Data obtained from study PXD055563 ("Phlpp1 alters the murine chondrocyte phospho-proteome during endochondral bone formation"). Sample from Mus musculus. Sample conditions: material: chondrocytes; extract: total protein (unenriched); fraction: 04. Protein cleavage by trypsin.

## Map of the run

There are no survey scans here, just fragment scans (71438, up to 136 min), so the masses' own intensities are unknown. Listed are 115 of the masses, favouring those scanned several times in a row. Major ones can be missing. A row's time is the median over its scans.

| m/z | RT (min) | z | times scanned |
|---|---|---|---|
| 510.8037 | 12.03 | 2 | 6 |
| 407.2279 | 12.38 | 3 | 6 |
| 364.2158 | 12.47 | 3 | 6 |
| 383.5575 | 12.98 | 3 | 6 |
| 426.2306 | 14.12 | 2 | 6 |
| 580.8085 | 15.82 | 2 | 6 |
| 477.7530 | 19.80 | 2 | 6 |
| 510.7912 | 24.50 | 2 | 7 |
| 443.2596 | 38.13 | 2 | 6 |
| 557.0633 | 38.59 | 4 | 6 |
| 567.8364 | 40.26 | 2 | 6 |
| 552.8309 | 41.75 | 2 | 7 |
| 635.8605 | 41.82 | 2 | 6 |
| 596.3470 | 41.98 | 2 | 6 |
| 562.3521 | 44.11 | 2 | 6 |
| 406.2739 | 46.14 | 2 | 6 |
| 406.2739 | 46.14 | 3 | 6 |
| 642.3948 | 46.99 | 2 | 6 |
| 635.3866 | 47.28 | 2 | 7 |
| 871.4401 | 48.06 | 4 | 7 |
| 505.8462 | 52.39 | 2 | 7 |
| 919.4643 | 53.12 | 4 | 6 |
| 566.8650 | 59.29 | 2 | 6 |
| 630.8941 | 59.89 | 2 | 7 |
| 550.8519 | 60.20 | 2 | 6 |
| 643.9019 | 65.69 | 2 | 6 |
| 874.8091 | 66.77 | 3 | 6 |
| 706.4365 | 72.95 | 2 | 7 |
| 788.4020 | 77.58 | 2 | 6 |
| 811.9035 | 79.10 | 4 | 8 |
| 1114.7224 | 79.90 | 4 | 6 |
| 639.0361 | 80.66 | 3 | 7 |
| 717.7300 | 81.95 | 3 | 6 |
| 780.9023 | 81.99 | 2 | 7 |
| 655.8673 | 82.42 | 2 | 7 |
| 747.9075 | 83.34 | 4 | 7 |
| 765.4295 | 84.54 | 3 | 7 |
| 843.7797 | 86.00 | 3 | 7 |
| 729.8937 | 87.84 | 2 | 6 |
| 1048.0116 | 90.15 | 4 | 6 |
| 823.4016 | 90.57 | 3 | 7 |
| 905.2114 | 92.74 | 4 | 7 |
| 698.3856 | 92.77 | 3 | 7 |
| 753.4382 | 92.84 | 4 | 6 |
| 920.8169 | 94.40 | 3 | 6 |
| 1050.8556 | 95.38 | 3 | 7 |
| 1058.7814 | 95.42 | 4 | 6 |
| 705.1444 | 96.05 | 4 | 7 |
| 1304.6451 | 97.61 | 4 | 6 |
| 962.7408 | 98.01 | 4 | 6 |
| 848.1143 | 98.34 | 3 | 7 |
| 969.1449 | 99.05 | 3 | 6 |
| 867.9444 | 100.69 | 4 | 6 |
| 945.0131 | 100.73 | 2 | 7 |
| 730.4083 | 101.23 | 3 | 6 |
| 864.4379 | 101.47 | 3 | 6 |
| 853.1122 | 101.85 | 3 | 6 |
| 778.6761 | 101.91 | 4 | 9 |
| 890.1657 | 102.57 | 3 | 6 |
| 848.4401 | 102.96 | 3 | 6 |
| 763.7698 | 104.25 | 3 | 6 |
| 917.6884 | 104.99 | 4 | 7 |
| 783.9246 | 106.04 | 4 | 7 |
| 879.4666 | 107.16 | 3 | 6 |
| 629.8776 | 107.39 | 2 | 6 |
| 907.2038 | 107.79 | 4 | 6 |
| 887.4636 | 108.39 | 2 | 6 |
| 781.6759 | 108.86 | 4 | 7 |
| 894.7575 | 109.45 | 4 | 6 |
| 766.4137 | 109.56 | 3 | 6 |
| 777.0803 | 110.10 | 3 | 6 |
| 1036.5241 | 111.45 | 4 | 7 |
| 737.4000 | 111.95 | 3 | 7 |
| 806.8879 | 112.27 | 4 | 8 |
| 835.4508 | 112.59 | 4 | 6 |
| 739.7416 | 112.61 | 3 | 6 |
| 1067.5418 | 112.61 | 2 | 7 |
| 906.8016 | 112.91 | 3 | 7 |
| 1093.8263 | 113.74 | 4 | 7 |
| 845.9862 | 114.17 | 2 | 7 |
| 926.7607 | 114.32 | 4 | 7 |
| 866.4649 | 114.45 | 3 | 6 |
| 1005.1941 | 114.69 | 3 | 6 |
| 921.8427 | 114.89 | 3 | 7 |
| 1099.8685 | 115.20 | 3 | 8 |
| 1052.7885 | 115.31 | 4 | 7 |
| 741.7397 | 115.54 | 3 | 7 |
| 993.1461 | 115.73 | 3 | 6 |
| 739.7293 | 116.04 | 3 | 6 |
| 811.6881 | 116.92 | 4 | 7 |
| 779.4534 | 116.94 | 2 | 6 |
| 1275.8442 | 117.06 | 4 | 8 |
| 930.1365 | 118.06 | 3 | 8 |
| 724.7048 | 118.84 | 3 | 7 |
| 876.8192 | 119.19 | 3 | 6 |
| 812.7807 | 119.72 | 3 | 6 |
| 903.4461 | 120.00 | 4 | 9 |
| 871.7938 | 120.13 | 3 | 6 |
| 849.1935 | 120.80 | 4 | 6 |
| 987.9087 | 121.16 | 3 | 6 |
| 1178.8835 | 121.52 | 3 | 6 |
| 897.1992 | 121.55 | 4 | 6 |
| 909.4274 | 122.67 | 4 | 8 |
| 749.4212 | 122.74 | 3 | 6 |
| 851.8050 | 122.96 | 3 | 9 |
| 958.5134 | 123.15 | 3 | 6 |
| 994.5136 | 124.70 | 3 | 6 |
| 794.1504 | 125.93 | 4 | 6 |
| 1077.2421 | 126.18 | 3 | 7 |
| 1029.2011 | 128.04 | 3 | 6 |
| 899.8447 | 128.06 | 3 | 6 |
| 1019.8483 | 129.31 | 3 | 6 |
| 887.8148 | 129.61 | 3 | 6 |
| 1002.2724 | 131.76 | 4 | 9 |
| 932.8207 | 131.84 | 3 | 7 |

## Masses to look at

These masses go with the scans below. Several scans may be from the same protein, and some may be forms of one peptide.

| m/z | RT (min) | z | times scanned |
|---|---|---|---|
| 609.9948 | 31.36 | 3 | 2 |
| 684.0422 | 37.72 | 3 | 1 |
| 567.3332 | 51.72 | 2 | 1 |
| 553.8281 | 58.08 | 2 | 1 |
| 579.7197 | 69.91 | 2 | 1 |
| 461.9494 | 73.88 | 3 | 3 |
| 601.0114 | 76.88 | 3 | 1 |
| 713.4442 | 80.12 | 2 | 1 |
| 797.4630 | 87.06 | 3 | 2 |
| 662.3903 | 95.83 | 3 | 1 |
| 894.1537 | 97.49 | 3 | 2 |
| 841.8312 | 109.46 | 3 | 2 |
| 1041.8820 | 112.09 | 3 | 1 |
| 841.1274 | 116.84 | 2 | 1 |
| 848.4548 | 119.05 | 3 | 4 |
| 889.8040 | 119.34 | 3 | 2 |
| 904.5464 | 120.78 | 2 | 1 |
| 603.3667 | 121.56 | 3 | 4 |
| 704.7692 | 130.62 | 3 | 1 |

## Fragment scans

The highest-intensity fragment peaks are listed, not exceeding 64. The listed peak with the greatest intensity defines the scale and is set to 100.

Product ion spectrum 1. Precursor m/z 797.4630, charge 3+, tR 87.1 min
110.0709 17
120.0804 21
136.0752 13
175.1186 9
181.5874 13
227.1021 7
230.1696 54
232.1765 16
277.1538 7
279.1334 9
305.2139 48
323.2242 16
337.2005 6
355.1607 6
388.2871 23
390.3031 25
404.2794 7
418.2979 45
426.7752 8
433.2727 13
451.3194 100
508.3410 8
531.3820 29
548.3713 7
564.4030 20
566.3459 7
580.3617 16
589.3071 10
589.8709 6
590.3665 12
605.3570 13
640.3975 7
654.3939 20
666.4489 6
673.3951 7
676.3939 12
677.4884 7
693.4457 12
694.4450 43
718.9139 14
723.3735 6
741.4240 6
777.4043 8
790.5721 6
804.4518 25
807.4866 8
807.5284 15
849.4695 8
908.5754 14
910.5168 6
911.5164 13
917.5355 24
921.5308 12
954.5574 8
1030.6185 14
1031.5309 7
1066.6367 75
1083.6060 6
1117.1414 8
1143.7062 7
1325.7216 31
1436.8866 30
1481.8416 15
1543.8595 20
Candidate peptides:
- [TMTpro]-K[TMTpro]DVDIQEFNLEK[TMTpro]	0.99
Protein: 40S small subunit processome assembly factor 1 (Fsaf1, Q8CIL4)
Annotated peaks:
y1 451.3194
b4 1066.6367
tag ion 305.2139
F immonium 120.0804
b6^2 654.3939
y2 580.3617
b7^2 718.9139
y3 693.4457
b5^2 590.3665
b2^2 426.7752
y4 807.4866
b9^2 849.4695
y5 954.5574
y6 1083.6060

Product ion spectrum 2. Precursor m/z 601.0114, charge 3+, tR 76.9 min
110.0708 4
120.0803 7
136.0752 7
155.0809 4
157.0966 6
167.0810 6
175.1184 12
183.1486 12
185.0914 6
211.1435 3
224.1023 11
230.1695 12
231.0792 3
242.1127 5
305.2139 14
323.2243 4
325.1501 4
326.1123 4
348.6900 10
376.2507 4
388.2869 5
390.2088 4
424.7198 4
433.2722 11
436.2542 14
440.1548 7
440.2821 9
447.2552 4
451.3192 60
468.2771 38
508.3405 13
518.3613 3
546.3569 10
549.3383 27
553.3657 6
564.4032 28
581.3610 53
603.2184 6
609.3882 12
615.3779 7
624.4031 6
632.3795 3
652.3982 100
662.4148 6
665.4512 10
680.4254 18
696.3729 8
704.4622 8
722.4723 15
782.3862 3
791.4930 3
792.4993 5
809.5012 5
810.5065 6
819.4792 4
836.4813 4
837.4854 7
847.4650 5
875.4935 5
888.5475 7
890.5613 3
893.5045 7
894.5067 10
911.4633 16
Candidate peptides:
- [TMTpro]-MIM[Oxidation]TNPIATGK[TMTpro]	0.99
Protein: LIM and cysteine-rich domains protein 1 (Lmcd1, Q8VEE1)
Annotated peaks:
y1 451.3192
b2 549.3383
y4 680.4254
b5 911.4633
tag ion 305.2139
b1 436.2542
y2 508.3405
y3 609.3882
b3 696.3729
y4-H2O 662.4148
b5-CH4SO 847.4650
b3-CH4SO 632.3795
y6 890.5613
Likely also present: [TMTpro]-YLAPSGPSGTLK[TMTpro], 3+, precursor 600.36. Ions: y2 564.4032, b2 581.3610, b3 652.3982, y3 665.4512, y4 722.4723, y5 809.5012, b5 836.4813, b6 893.5045

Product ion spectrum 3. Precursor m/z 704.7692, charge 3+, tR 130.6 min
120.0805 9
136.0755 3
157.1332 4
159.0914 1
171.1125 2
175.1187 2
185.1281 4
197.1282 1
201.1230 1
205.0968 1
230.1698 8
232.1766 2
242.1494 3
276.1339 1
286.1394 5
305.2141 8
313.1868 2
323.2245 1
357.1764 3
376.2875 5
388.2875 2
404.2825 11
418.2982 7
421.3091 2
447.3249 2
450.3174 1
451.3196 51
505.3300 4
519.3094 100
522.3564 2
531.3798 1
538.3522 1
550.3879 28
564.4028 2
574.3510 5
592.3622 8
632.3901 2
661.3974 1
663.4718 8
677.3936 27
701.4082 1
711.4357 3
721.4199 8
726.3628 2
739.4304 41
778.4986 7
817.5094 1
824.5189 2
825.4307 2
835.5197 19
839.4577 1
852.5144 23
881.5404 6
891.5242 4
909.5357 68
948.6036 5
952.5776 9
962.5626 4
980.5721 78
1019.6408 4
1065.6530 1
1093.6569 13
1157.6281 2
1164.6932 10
Candidate peptides:
- [TMTpro]-LSSFIGAIAIGDLVK[TMTpro]	0.99
Protein: T-complex protein 1 subunit beta (Cct2, P80314)
Annotated peaks:
b7 980.5721
b6 909.5357
y1 451.3196
b4 739.4304
y2 550.3879
b5 852.5144
y5 835.5197
b8 1093.6569
b9 1164.6932
F immonium 120.0805
a7 952.5776
y3 663.4718
b4-H2O 721.4199
b3 592.3622
tag ion 305.2141
b1 418.2982
y4 778.4986
a6 881.5404
int(IGD) 286.1394
b3-H2O 574.3510
y6 948.6036
int(AI-CO) 157.1332
b7-H2O 962.5626
b6-H2O 891.5242
int(AI) 185.1281
b2 505.3300
y7 1019.6408
int(IGA) 242.1494
a4 711.4357
int(AIGD) 357.1764
int(IG) 171.1125
a5 824.5189
int(GAIA) 313.1868
y5-H2O 817.5094

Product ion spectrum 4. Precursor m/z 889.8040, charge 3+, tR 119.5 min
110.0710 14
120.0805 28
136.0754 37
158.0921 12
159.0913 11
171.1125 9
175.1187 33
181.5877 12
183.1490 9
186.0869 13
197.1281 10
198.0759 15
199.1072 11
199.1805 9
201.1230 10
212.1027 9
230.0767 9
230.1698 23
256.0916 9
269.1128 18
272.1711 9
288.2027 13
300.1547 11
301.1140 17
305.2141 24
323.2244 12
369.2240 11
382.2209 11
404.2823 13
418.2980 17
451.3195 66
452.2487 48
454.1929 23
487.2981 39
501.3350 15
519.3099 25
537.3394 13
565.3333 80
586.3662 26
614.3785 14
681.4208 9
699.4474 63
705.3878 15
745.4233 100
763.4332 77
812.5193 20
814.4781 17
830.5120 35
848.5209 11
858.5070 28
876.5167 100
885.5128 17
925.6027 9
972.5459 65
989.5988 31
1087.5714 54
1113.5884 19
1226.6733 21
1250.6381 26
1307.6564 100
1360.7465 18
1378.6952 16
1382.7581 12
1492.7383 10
Candidate peptides:
- [TMTpro]-M[Oxidation]LPTIIADNAGYDSADLVAQLR	0.99
Protein: T-complex protein 1 subunit beta (Cct2, P80314)
Annotated peaks:
b4-H2O 745.4233
y12 1307.6564
b5 876.5167
b2 565.3333
b4 763.4332
y9 972.5459
y6 699.4474
y10 1087.5714
b1 452.2487
y4 487.2981
Y immonium 136.0754
y1 175.1187
b6 989.5988
b5-H2O 858.5070
y11 1250.6381
y5 586.3662
tag ion 305.2141
b5-CH4SO 812.5193
b10 1360.7465
y8 885.5128
y7 814.4781
int(ADN) 301.1140
y13 1378.6952
b2-CH4SO 501.3350
a2 537.3394
int(NA) 186.0869
y2 288.2027
y1-NH3 158.0921
a5 848.5209
int(IAD) 300.1547
int(PT) 199.1072
y14 1492.7383
int(VA) 171.1125
int(DN) 230.0767
b6-CH4SO 925.6027

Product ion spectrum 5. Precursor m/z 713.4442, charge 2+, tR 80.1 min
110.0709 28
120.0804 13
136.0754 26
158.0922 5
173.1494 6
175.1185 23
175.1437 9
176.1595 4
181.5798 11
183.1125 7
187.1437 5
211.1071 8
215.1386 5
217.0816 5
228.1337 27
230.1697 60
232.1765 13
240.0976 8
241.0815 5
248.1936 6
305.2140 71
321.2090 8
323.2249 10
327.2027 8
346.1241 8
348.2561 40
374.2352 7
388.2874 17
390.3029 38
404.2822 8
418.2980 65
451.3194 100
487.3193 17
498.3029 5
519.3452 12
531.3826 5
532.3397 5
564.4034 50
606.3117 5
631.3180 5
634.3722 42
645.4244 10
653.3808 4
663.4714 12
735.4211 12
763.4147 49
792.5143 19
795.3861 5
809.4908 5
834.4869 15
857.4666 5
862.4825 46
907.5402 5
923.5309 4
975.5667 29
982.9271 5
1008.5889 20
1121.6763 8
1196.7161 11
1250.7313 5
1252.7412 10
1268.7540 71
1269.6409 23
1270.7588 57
Candidate peptides:
- [TMTpro]-ITDEVLK[TMTpro]	0.99
Protein: B-cell lymphoma/leukemia 10 (Bcl10, Q9Z0H7)
Annotated peaks:
y1 451.3194
tag ion 305.2140
b1 418.2980
y2 564.4034
b4 763.4147
b5 862.4825
b3 634.3722
a1 390.3029
b6 975.5667
y6 1008.5889
y4 792.5143
a5 834.4869
a4 735.4211
y3 663.4714
b2 519.3452
int(TDE) 346.1241
y5 907.5402

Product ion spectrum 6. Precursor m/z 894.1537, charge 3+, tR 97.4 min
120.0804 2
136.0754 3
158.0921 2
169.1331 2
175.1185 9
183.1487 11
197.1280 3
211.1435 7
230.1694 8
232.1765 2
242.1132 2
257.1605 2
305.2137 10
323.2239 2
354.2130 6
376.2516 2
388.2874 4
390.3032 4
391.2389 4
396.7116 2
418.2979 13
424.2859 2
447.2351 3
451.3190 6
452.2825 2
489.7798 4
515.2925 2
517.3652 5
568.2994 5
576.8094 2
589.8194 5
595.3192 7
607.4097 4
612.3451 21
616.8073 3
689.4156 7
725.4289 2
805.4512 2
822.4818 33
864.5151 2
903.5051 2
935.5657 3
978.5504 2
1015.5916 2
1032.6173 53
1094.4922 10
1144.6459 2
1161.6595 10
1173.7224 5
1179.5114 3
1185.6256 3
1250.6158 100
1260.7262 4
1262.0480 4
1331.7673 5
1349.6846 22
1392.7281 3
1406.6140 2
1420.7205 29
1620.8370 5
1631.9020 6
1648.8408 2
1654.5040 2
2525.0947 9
Candidate peptides:
- [TMTpro]-RDSETIEDVAVEPLPLPGSPVR	0.99
Protein: 40S small subunit processome assembly factor 1 (Fsaf1, Q8CIL4)
Annotated peaks:
b8 1250.6158
y10 1032.6173
y8 822.4818
b10 1420.7205
b9 1349.6846
y6 612.3451
int(PL-CO) 183.1487
y11 1161.6595
tag ion 305.2137
y1 175.1185
y6-NH3 595.3192
int(PL) 211.1435
y3-NH3 354.2130
a12 1620.8370
b7^2 568.2994
y13 1331.7673
y12 1260.7262
a10 1392.7281
y9 935.5657
int(PV) 197.1280
b8-H2O^2 616.8073
b5^2 447.2351
int(PV-CO) 169.1331
y1-NH3 158.0921
y7 725.4289
y10-NH3 1015.5916
int(PGS) 242.1132
y8-NH3 805.4512
y5 515.2925
b12 1648.8408
b4^2 396.7116
y2-NH3 257.1605

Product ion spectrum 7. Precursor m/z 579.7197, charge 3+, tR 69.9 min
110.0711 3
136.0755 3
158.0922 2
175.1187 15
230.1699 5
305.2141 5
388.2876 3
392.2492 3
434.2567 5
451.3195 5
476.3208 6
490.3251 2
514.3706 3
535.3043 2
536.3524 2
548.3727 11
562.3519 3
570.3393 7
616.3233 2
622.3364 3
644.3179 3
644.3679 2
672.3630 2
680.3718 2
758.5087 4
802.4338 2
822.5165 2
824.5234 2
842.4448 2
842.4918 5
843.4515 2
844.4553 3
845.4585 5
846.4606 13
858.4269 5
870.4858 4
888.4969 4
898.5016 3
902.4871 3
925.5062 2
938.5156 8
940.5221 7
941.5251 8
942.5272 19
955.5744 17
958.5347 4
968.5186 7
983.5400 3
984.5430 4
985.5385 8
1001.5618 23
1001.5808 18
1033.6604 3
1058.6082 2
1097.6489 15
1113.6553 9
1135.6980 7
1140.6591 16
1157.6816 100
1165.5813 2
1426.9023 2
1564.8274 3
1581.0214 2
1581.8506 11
Candidate peptides:
- [TMTpro]-ELK[TMTpro]PLPK[TMTpro]	0.90
Protein: Serum response factor-binding protein 1 (Srfbp1, Q9CZ91)
Annotated peaks:
y2 548.3727
tag ion 305.2141
b1 434.2567
y1 451.3195
y4 758.5087
b3^2 490.3251

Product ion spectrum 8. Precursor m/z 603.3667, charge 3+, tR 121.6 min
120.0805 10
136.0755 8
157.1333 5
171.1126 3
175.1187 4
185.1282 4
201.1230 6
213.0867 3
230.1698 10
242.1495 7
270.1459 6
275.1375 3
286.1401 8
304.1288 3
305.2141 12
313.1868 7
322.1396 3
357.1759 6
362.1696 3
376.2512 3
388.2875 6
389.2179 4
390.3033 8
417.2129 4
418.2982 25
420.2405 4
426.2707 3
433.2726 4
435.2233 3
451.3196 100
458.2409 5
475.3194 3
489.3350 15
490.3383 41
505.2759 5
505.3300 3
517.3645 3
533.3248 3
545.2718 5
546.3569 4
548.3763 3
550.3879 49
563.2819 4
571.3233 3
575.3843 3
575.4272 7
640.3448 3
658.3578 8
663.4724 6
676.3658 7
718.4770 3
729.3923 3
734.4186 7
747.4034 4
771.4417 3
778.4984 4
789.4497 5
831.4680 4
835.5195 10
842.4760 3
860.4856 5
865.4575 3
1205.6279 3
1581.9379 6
Compared with scan 3, this peptide measures about 304.21 Da lighter. Recurring here: scan 3's y1, y2, y3, y4 and y5. Shifted by that mass: that scan's b2 to 201.1230, b4 to 435.2233, b7 to 676.3658, b8 to 789.4497, b9 to 860.4856.
Candidate peptides:
- LSSFIGAIAIGDLVK[TMTpro]	0.99
Protein: T-complex protein 1 subunit beta (Cct2, P80314)
Annotated peaks:
y1 451.3196
y2 550.3879
tag ion 305.2141
y5 835.5195
F immonium 120.0805
b7-H2O 658.3578
int(IGD) 286.1401
int(GAIA) 313.1868
b7 676.3658
int(IGA) 242.1495
b2 201.1230
y3 663.4724
int(AIGD) 357.1759
b3-H2O 270.1459
int(AI-CO) 157.1333
b8 789.4497
b9 860.4856
int(AI) 185.1282
int(FIGA) 389.2179
b4-H2O 417.2129
y4 778.4984
b4 435.2233
int(SSF-H2O) 304.1288
b9-H2O 842.4760
b8-H2O 771.4417
int(IG) 171.1126
int(SSF) 322.1396

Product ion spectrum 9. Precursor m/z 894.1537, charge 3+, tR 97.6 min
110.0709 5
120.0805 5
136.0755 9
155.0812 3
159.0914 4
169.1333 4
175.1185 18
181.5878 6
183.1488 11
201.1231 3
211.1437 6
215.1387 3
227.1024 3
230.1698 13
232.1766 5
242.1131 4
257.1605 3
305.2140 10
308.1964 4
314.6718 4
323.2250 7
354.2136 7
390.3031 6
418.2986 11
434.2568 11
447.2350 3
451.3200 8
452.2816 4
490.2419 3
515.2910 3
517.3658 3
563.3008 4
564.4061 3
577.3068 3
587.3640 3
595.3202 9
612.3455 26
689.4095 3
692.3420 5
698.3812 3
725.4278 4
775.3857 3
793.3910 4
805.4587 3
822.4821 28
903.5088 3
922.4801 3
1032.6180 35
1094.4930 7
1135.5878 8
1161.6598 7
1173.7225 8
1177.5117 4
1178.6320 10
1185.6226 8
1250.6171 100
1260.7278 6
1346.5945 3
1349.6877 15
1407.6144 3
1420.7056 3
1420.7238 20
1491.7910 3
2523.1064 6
Same precursor as scan 6 and at about the same time. The peaks in common include scan 6's y1, y5, y6, y7, y8, y10, y11 and y12.
Candidate peptides:
- [TMTpro]-RDSETIEDVAVEPLPLPGSPVR	0.99
Protein: 40S small subunit processome assembly factor 1 (Fsaf1, Q8CIL4)
Annotated peaks:
b8 1250.6171
y10 1032.6180
y8 822.4821
y6 612.3455
b10 1420.7238
y1 175.1185
b9 1349.6877
int(PL-CO) 183.1488
tag ion 305.2140
y6-NH3 595.3202
b7 1135.5878
y3-NH3 354.2136
y11 1161.6598
int(PL) 211.1437
y12 1260.7278
int(PGS) 242.1131
int(PLP) 308.1964
y7 725.4278
int(PG) 155.0812
y8-NH3 805.4587
b4-NH3 775.3857
int(TI) 215.1387
int(EP) 227.1024
y5 515.2910
y2-NH3 257.1605
b5^2 447.2350

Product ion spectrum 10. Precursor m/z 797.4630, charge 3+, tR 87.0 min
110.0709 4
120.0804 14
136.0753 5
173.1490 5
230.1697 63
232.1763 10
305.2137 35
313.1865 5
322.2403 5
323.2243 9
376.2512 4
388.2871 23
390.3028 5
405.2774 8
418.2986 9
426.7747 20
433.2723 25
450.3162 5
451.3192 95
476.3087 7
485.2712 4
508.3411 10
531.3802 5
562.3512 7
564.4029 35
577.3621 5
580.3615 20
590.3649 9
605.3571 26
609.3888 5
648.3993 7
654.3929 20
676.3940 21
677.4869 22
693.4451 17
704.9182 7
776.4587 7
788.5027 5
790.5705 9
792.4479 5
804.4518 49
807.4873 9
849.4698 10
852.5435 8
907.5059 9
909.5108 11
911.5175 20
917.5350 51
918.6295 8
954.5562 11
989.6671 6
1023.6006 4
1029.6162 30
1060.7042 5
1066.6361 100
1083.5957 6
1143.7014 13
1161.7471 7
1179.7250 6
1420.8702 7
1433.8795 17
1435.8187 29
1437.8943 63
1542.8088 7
Same precursor as scan 1 and at about the same time. The peaks in common include that scan's b6^2, b9^2, y1, y2, y3, y4, y5 and y6.
Candidate peptides:
- [TMTpro]-K[TMTpro]DVDIQEFNLEK[TMTpro]	0.99
Protein: 40S small subunit processome assembly factor 1 (Fsaf1, Q8CIL4)
Annotated peaks:
b4 1066.6361
y1 451.3192
tag ion 305.2137
b2^2 426.7747
y2 580.3615
b6^2 654.3929
y3 693.4451
F immonium 120.0804
y5 954.5562
b9^2 849.4698
y4 807.4873
b5^2 590.3649
b2 852.5435
y2-H2O 562.3512
b3^2 476.3087
y6 1083.5957
b5 1179.7250
b8^2 792.4479

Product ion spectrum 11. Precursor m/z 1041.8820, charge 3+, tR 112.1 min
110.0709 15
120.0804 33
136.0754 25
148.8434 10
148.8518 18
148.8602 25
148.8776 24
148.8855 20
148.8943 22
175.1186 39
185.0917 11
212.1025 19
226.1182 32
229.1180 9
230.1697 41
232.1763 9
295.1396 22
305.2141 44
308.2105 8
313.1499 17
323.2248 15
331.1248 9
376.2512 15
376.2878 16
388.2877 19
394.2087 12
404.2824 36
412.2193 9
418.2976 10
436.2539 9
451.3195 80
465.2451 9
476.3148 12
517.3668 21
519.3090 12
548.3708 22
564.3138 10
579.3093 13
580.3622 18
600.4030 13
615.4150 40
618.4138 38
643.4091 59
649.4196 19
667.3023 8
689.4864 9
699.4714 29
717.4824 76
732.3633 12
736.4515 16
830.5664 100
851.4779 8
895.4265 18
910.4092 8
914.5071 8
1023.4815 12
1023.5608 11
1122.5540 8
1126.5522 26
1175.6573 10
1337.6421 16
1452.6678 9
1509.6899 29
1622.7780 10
Candidate peptides:
- [TMTpro]-VLTVIPQSVEEIGDTNVQYSNLQDR at M+2	0.95
Protein: Cytoplasmic dynein 2 heavy chain 1 (Dync2h1, Q45VK7)
Annotated peaks:
b5 830.5664
b4 717.4824
tag ion 305.2141
y1 175.1186
b3 618.4138
b1 404.2824
y13 1509.6899
b4-H2O 699.4714
Y immonium 136.0754
int(PQS-H2O) 295.1396
b2 517.3668
y7 895.4265
int(PQS) 313.1499
a1 376.2878
y11 1337.6421
b3-H2O 600.4030
y8 1023.4815
y6 732.3633
y14 1622.7780
y12 1452.6678
a4 689.4864
int(DTN) 331.1248
int(PQSV) 412.2193
y9 1122.5540

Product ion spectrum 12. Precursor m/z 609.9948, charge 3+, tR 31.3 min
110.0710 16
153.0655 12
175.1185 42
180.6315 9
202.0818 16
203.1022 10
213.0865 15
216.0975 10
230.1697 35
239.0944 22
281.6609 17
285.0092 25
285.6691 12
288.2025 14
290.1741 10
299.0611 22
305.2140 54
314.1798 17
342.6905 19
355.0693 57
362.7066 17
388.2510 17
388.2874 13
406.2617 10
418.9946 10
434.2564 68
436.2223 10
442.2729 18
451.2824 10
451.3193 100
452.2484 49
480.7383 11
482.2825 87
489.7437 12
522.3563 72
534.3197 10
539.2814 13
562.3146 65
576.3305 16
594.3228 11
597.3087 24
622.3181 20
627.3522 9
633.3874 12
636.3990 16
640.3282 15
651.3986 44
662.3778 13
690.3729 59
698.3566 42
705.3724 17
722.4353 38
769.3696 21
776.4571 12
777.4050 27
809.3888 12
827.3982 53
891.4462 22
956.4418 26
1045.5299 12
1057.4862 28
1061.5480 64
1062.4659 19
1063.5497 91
Candidate peptides:
- [TMTpro]-EQQSNSQAEAK[TMTpro]	0.99
Protein: MAX gene-associated protein (Mga, A2AWL7)
Annotated peaks:
y1 451.3193
y2 522.3563
b1 434.2564
b2 562.3146
b3 690.3729
tag ion 305.2140
y3 651.3986
y4 722.4353
b4 777.4050
b5 891.4462
a3 662.3778
y3-H2O 633.3874
a2 534.3197
a1 406.2617
Likely also present: [TMTpro]-M[Oxidation]STETEETDGHLR, 3+, precursor 609.29. Ions: y1 175.1185, y2 288.2025, y4 482.2825, b2 539.2814, y5 597.3087, b3 640.3282, y6 698.3566, b4 769.3696, y7 827.3982, y8 956.4418, y9 1057.4862

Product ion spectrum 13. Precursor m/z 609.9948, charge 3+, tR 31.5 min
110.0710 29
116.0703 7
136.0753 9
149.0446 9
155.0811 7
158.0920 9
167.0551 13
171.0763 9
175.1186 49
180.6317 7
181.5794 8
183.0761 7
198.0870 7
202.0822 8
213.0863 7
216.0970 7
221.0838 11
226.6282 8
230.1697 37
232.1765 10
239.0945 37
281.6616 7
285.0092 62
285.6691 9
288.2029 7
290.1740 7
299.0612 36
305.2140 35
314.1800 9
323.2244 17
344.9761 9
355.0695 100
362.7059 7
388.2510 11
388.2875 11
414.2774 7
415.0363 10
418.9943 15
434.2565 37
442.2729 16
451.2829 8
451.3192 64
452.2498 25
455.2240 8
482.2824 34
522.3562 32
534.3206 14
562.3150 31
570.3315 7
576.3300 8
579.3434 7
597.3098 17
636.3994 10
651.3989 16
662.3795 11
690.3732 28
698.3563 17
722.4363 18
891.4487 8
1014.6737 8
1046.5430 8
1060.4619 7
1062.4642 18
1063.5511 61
The same precursor as scan 12 and at about the same time. Shared peaks include scan 12's b1, b2, b3, b5, y1, y2, y3 and y4.
Candidate peptides:
- [TMTpro]-EQQSNSQAEAK[TMTpro]	0.99
Protein: MAX gene-associated protein (Mga, A2AWL7)
Annotated peaks:
y1 451.3192
b1 434.2565
tag ion 305.2140
y2 522.3562
b2 562.3150
b3 690.3732
y4 722.4363
y3 651.3989
a2 534.3206
a3 662.3795
b5 891.4487

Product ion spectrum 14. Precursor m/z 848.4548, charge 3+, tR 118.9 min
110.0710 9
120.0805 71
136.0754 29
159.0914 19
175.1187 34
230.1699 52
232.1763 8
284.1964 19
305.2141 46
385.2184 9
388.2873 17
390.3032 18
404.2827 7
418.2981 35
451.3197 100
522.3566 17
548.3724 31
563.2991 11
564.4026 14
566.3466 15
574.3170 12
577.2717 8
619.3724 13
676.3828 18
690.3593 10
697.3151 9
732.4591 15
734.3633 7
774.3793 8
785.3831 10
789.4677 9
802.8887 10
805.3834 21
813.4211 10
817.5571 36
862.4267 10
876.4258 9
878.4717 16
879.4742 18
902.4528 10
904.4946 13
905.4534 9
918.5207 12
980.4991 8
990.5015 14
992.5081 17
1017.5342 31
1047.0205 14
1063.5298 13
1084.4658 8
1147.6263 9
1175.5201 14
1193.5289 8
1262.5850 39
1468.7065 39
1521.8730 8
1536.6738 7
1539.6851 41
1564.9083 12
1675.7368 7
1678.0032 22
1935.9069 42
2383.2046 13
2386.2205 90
Candidate peptides: unknown

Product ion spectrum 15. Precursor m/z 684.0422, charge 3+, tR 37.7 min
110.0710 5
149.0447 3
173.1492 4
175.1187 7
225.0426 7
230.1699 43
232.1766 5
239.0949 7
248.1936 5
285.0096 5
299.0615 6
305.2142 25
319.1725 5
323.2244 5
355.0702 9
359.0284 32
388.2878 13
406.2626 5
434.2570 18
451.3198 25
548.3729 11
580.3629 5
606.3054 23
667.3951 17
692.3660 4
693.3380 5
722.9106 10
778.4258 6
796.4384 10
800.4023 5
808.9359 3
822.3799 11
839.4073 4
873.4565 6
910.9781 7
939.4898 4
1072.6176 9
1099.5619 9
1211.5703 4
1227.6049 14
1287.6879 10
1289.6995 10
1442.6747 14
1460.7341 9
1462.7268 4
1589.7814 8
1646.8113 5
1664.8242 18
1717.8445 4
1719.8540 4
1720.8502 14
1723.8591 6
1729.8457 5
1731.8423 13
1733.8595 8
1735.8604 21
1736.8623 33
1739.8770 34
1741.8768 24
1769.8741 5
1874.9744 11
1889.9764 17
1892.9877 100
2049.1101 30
Candidate peptides:
- [TMTpro]-EGDSEK[TMTpro]ESEK[TMTpro]	0.99
Protein: SWI/SNF complex subunit SMARCC2 (Smarcc2, Q6PDG5)
Annotated peaks:
tag ion 305.2142
y1 451.3198
b3 606.3054
b1 434.2570
y3 667.3951
b5 822.3799
y7^2 722.9106
y4 796.4384
y4-H2O 778.4258
y2 580.3629
b4 693.3380
a1 406.2626
b9^2 800.4023
b7^2 692.3660
y9^2 808.9359

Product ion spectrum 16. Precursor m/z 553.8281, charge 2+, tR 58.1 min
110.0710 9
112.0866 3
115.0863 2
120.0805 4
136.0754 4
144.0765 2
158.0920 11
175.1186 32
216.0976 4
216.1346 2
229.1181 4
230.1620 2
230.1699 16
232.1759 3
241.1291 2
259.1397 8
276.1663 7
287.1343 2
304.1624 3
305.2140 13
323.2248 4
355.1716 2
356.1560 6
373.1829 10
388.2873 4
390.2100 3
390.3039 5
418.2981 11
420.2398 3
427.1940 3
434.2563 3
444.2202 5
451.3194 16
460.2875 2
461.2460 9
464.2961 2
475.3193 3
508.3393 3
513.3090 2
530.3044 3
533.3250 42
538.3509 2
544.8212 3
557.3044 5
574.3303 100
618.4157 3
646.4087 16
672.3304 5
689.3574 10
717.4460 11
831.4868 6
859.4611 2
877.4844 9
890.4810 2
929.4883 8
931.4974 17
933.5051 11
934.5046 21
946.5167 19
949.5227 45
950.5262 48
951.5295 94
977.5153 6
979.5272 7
Candidate peptides:
- [TMTpro]-IDIANTR	0.99
Protein: Synaptosomal-associated protein 23 (Snap23, O09044)
Annotated peaks:
y5 574.3303
b2 533.3250
y1 175.1186
b3 646.4087
tag ion 305.2140
b1 418.2981
b4 717.4460
y1-NH3 158.0920
y6 689.3574
y3-NH3 373.1829
y4 461.2460
y2-NH3 259.1397
y2 276.1663
b5 831.4868
y4-NH3 444.2202
y6-NH3 672.3304
y5-NH3 557.3044
a1 390.3039
int(DI) 229.1181
int(NT) 216.0976
y3 390.2100
a3 618.4157
R-NH3 immonium 112.0866
precursor-H2O^2 544.8212
int(ANT) 287.1343

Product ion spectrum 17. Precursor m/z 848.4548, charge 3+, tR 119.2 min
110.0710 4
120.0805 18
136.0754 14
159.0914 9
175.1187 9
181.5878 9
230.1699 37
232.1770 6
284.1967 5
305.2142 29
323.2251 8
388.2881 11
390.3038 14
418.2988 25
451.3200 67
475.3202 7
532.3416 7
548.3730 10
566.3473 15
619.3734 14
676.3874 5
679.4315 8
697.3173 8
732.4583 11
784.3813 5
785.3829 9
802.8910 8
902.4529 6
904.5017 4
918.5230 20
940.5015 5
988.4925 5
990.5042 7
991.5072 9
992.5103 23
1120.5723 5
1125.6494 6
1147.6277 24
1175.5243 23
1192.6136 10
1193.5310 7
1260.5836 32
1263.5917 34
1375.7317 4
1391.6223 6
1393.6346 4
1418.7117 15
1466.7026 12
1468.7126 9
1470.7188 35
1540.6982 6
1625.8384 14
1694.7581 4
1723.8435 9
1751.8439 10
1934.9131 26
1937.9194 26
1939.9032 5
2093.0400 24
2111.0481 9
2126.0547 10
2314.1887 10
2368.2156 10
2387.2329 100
Candidate peptides:
- [TMTpro]-LGGSLADSYLDEGFLLDK[TMTpro] plus a sodium ion in place of a proton (+21.982 Da), site not determined	0.90
Protein: T-complex protein 1 subunit beta (Cct2, P80314)
Annotated peaks:
y1 451.3200
tag ion 305.2142
b1 418.2988
b17 2093.0400
b7 918.5230
F immonium 120.0805
y2 566.3473
b11 1418.7117
b4 619.3734
y11 1625.8384
Y immonium 136.0754
a1 390.3038
b5 732.4583
b14 1751.8439
y17 2126.0547
y12-NH3 1723.8435
y3 679.4315
b3 532.3416
b2 475.3202
y7 1125.6494
y9 1375.7317

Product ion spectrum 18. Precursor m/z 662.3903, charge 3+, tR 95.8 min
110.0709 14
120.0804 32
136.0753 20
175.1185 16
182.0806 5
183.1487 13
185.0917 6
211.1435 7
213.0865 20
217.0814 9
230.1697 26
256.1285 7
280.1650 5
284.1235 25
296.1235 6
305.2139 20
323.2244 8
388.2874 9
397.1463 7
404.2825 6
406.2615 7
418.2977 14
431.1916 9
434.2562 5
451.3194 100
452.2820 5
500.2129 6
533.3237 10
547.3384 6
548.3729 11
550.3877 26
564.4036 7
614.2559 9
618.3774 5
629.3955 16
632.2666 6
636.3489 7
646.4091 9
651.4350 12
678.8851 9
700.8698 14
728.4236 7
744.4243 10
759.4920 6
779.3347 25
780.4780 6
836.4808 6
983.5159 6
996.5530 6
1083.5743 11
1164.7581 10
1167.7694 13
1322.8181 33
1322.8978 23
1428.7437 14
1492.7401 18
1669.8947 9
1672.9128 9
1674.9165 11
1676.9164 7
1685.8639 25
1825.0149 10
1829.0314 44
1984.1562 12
Candidate peptides:
- [TMTpro]-K[TMTpro]IEFDDLEVIR	0.75
- [TMTpro]-VEILNELYQQK[TMTpro]	0.05
Protein: Cytoplasmic dynein 2 heavy chain 1 (Dync2h1, Q45VK7), if the peptide is right
Annotated peaks (best match):
F immonium 120.0804
tag ion 305.2139
y5 629.3955
y1 175.1185
y6 744.4243
b6^2 678.8851

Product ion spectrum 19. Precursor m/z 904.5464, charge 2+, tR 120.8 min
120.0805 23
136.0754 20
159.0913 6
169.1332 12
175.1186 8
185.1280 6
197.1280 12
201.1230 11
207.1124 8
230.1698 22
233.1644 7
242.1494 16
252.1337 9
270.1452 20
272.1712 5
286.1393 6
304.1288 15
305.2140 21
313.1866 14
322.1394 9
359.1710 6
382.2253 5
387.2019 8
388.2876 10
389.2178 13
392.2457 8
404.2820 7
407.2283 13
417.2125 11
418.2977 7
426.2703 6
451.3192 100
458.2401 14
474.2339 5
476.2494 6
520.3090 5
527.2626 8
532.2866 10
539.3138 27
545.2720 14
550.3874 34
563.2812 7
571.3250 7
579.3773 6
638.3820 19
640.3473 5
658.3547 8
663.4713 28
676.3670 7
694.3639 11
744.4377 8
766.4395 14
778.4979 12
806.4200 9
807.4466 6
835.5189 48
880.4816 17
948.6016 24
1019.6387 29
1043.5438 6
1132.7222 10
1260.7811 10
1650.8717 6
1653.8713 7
Same neutral mass as scan 8, in a different charge state. The peaks in common include that scan's b2, b7, y1, y2, y3, y4 and y5.
Candidate peptides:
- LSSFIGAIAIGDLVK[TMTpro]	0.99
Protein: T-complex protein 1 subunit beta (Cct2, P80314)
Annotated peaks:
y1 451.3192
y5 835.5189
y2 550.3874
y7 1019.6387
y3 663.4713
y6 948.6016
F immonium 120.0805
tag ion 305.2140
b3-H2O 270.1452
int(IGA) 242.1494
int(SSF-H2O) 304.1288
int(GAIA) 313.1866
int(FIGA) 389.2178
y4 778.4979
b4-H2O 417.2125
b2 201.1230
y10 1260.7811
y8 1132.7222
int(SSF) 322.1394
b7-H2O 658.3547
b7 676.3670
int(IGD) 286.1393
int(AI) 185.1280

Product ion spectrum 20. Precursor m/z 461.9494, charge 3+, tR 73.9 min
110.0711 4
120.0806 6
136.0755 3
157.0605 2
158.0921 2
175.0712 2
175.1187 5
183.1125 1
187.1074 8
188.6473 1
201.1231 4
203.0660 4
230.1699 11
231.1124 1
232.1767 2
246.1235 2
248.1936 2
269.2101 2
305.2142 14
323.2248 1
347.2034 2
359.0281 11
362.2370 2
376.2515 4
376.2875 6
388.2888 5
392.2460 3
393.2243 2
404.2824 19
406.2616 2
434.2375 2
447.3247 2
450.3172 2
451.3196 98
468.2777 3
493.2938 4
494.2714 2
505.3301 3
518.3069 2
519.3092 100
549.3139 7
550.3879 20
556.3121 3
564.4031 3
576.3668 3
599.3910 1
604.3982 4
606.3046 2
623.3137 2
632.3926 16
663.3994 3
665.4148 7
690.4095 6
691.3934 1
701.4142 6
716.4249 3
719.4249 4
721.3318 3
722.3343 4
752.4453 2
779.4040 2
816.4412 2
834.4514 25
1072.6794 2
Candidate peptides:
- [TMTpro]-VDISDVK[TMTpro]	0.99
Protein: Large ribosomal subunit protein eL6 (Rpl6, P47911)
Annotated peaks:
b2 519.3092
y1 451.3196
b5 834.4514
y2 550.3879
b1 404.2824
b3 632.3926
tag ion 305.2142
y3 665.4148
b4-H2O 701.4142
a1 376.2875
a3 604.3982
b4 719.4249
int(IS) 201.1231
int(SD) 203.0660
b5-H2O 816.4412
int(SD-CO) 175.0712
y4 752.4453
int(IS-H2O) 183.1125

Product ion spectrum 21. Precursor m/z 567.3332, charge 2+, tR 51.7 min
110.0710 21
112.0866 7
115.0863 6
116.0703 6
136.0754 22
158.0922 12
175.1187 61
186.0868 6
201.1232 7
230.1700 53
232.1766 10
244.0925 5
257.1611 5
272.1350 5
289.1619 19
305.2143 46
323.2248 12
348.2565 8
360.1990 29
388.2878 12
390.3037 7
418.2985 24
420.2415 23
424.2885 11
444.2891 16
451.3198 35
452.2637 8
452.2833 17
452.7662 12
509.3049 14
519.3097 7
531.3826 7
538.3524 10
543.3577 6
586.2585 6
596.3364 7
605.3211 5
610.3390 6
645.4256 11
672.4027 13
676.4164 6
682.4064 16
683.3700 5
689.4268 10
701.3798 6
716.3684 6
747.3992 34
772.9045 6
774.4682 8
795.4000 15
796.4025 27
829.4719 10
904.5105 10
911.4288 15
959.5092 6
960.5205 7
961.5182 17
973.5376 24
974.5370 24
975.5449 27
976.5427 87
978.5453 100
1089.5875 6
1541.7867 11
Candidate peptides:
- [TMTpro]-LLNEGQR	0.95
Protein: Dipeptidyl peptidase 2 (Dpp7, Q9ET22)
Annotated peaks:
y1 175.1187
tag ion 305.2143
y3 360.1990
b1 418.2985
y1-NH3 158.0922
b3 645.4256
b4 774.4682
b2 531.3826
a1 390.3037
R-NH3 immonium 112.0866
y6 716.3684
y5-NH3 586.2585

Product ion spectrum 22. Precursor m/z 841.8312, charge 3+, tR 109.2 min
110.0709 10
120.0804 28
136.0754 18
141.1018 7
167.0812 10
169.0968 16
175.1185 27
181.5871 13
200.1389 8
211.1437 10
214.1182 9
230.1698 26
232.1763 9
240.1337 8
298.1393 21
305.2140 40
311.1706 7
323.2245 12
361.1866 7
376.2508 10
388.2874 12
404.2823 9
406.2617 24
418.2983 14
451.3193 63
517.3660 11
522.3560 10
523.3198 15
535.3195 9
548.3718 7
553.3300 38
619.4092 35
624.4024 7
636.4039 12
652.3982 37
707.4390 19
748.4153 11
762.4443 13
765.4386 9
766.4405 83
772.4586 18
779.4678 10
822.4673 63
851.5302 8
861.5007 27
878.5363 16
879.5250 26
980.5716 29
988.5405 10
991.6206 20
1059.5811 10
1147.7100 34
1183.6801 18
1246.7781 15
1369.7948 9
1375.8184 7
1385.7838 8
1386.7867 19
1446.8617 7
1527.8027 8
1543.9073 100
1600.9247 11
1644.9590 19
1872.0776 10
Candidate peptides:
- [TMTpro]-QSHLQAGVSK[TMTpro]LNEAK[TMTpro] at M+1	0.30
- [TMTpro]-GK[TMTpro]MRTYWLLGEQK[TMTpro] at M+1	0.20
Protein: Cytoplasmic dynein 2 heavy chain 1 (Dync2h1, Q45VK7), if the peptide is right
Annotated peaks (best match):
y4 iso1 766.4405
y1 451.3193
tag ion 305.2140
y5-NH3 861.5007
b11^2 879.5250
b10 1644.9590
y5 878.5363
y4-NH3 748.4153
b12 1872.0776
H immonium 110.0709
y2 522.3560
y4 765.4386

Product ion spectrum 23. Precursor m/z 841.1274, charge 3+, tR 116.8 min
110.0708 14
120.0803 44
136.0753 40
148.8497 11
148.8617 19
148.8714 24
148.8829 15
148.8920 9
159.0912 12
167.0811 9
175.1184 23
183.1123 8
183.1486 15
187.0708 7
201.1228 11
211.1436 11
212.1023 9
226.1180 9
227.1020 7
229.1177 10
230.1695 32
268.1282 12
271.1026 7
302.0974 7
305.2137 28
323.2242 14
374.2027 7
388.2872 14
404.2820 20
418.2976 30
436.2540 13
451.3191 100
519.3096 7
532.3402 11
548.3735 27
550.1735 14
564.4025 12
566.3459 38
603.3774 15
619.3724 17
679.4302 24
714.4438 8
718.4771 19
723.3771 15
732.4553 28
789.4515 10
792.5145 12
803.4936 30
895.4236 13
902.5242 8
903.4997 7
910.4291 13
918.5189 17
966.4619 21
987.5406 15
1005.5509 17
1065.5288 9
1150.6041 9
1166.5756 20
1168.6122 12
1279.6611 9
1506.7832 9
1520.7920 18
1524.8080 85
Compared with scan 17, this peptide measures about 21.98 Da lighter. Recurring here: scan 17's b1, b3, b4, b5, b7, y1, y2 and y3.
Candidate peptides:
- [TMTpro]-LGGSLADSYLDEGFLLDK[TMTpro]	0.99
Protein: T-complex protein 1 subunit beta (Cct2, P80314)
Annotated peaks:
y1 451.3191
F immonium 120.0803
Y immonium 136.0753
y2 566.3459
b6 803.4936
b1 418.2976
b5 732.4553
tag ion 305.2137
y3 679.4302
b8 1005.5509
b4 619.3724
b7 918.5189
b8-H2O 987.5406
y4 792.5145
b9 1168.6122
b3 532.3402
b9-H2O 1150.6041
b5-H2O 714.4438
int(DEG) 302.0974

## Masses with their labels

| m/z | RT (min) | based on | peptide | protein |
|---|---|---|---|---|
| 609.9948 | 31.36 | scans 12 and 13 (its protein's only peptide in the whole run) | [TMTpro]-EQQSNSQAEAK[TMTpro] | Mga (rests on one peptide) |
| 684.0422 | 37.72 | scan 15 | [TMTpro]-EGDSEK[TMTpro]ESEK[TMTpro] | Smarcc2 |
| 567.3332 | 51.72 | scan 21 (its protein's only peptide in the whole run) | [TMTpro]-LLNEGQR | Dpp7 (rests on one peptide) |
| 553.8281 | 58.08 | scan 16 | [TMTpro]-IDIANTR | Snap23 |
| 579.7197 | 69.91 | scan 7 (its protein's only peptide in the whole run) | [TMTpro]-ELK[TMTpro]PLPK[TMTpro] | Srfbp1 (rests on one peptide) |
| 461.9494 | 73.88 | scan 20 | [TMTpro]-VDISDVK[TMTpro] | Rpl6 |
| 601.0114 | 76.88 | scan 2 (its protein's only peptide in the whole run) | [TMTpro]-MIM[Oxidation]TNPIATGK[TMTpro] | Lmcd1 (rests on one peptide) |
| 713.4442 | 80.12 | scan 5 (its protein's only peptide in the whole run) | [TMTpro]-ITDEVLK[TMTpro] | Bcl10 (rests on one peptide) |
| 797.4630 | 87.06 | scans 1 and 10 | [TMTpro]-K[TMTpro]DVDIQEFNLEK[TMTpro] | Fsaf1 |
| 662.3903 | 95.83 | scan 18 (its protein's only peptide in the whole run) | [TMTpro]-K[TMTpro]IEFDDLEVIR (uncertain) | Dync2h1, if the peptide is right (rests on one peptide) |
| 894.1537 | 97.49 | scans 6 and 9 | [TMTpro]-RDSETIEDVAVEPLPLPGSPVR | Fsaf1 |
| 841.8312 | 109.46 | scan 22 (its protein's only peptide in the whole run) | [TMTpro]-QSHLQAGVSK[TMTpro]LNEAK[TMTpro] at M+1 (only a guess) | Dync2h1, if the peptide is right (rests on one peptide) |
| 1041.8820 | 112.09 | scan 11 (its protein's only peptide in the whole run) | [TMTpro]-VLTVIPQSVEEIGDTNVQYSNLQDR at M+2 | Dync2h1 (rests on one peptide) |
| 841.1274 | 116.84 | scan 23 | [TMTpro]-LGGSLADSYLDEGFLLDK[TMTpro] | Cct2 |
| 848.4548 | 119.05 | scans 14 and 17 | [TMTpro]-LGGSLADSYLDEGFLLDK[TMTpro] with a sodium ion in place of a proton (+21.982 Da); the site is not settled | Cct2 |
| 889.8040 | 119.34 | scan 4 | [TMTpro]-M[Oxidation]LPTIIADNAGYDSADLVAQLR | Cct2 |
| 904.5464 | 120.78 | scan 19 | LSSFIGAIAIGDLVK[TMTpro] | Cct2 |
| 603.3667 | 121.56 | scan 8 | LSSFIGAIAIGDLVK[TMTpro] | Cct2 |
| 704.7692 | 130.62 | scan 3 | [TMTpro]-LSSFIGAIAIGDLVK[TMTpro] | Cct2 |

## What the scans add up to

- Scans 1, 6, 9 and 10: 2 peptides of 40S small subunit processome assembly factor 1 (Fsaf1, Q8CIL4). These scans cover residues 49-70 and 146-157 of its 281 residues.
- Scans 3, 4, 8, 17, 19 and 23: 3 peptides of T-complex protein 1 subunit beta (Cct2, P80314). These scans cover residues 26-40, 205-222 and 445-466 of its 535 residues.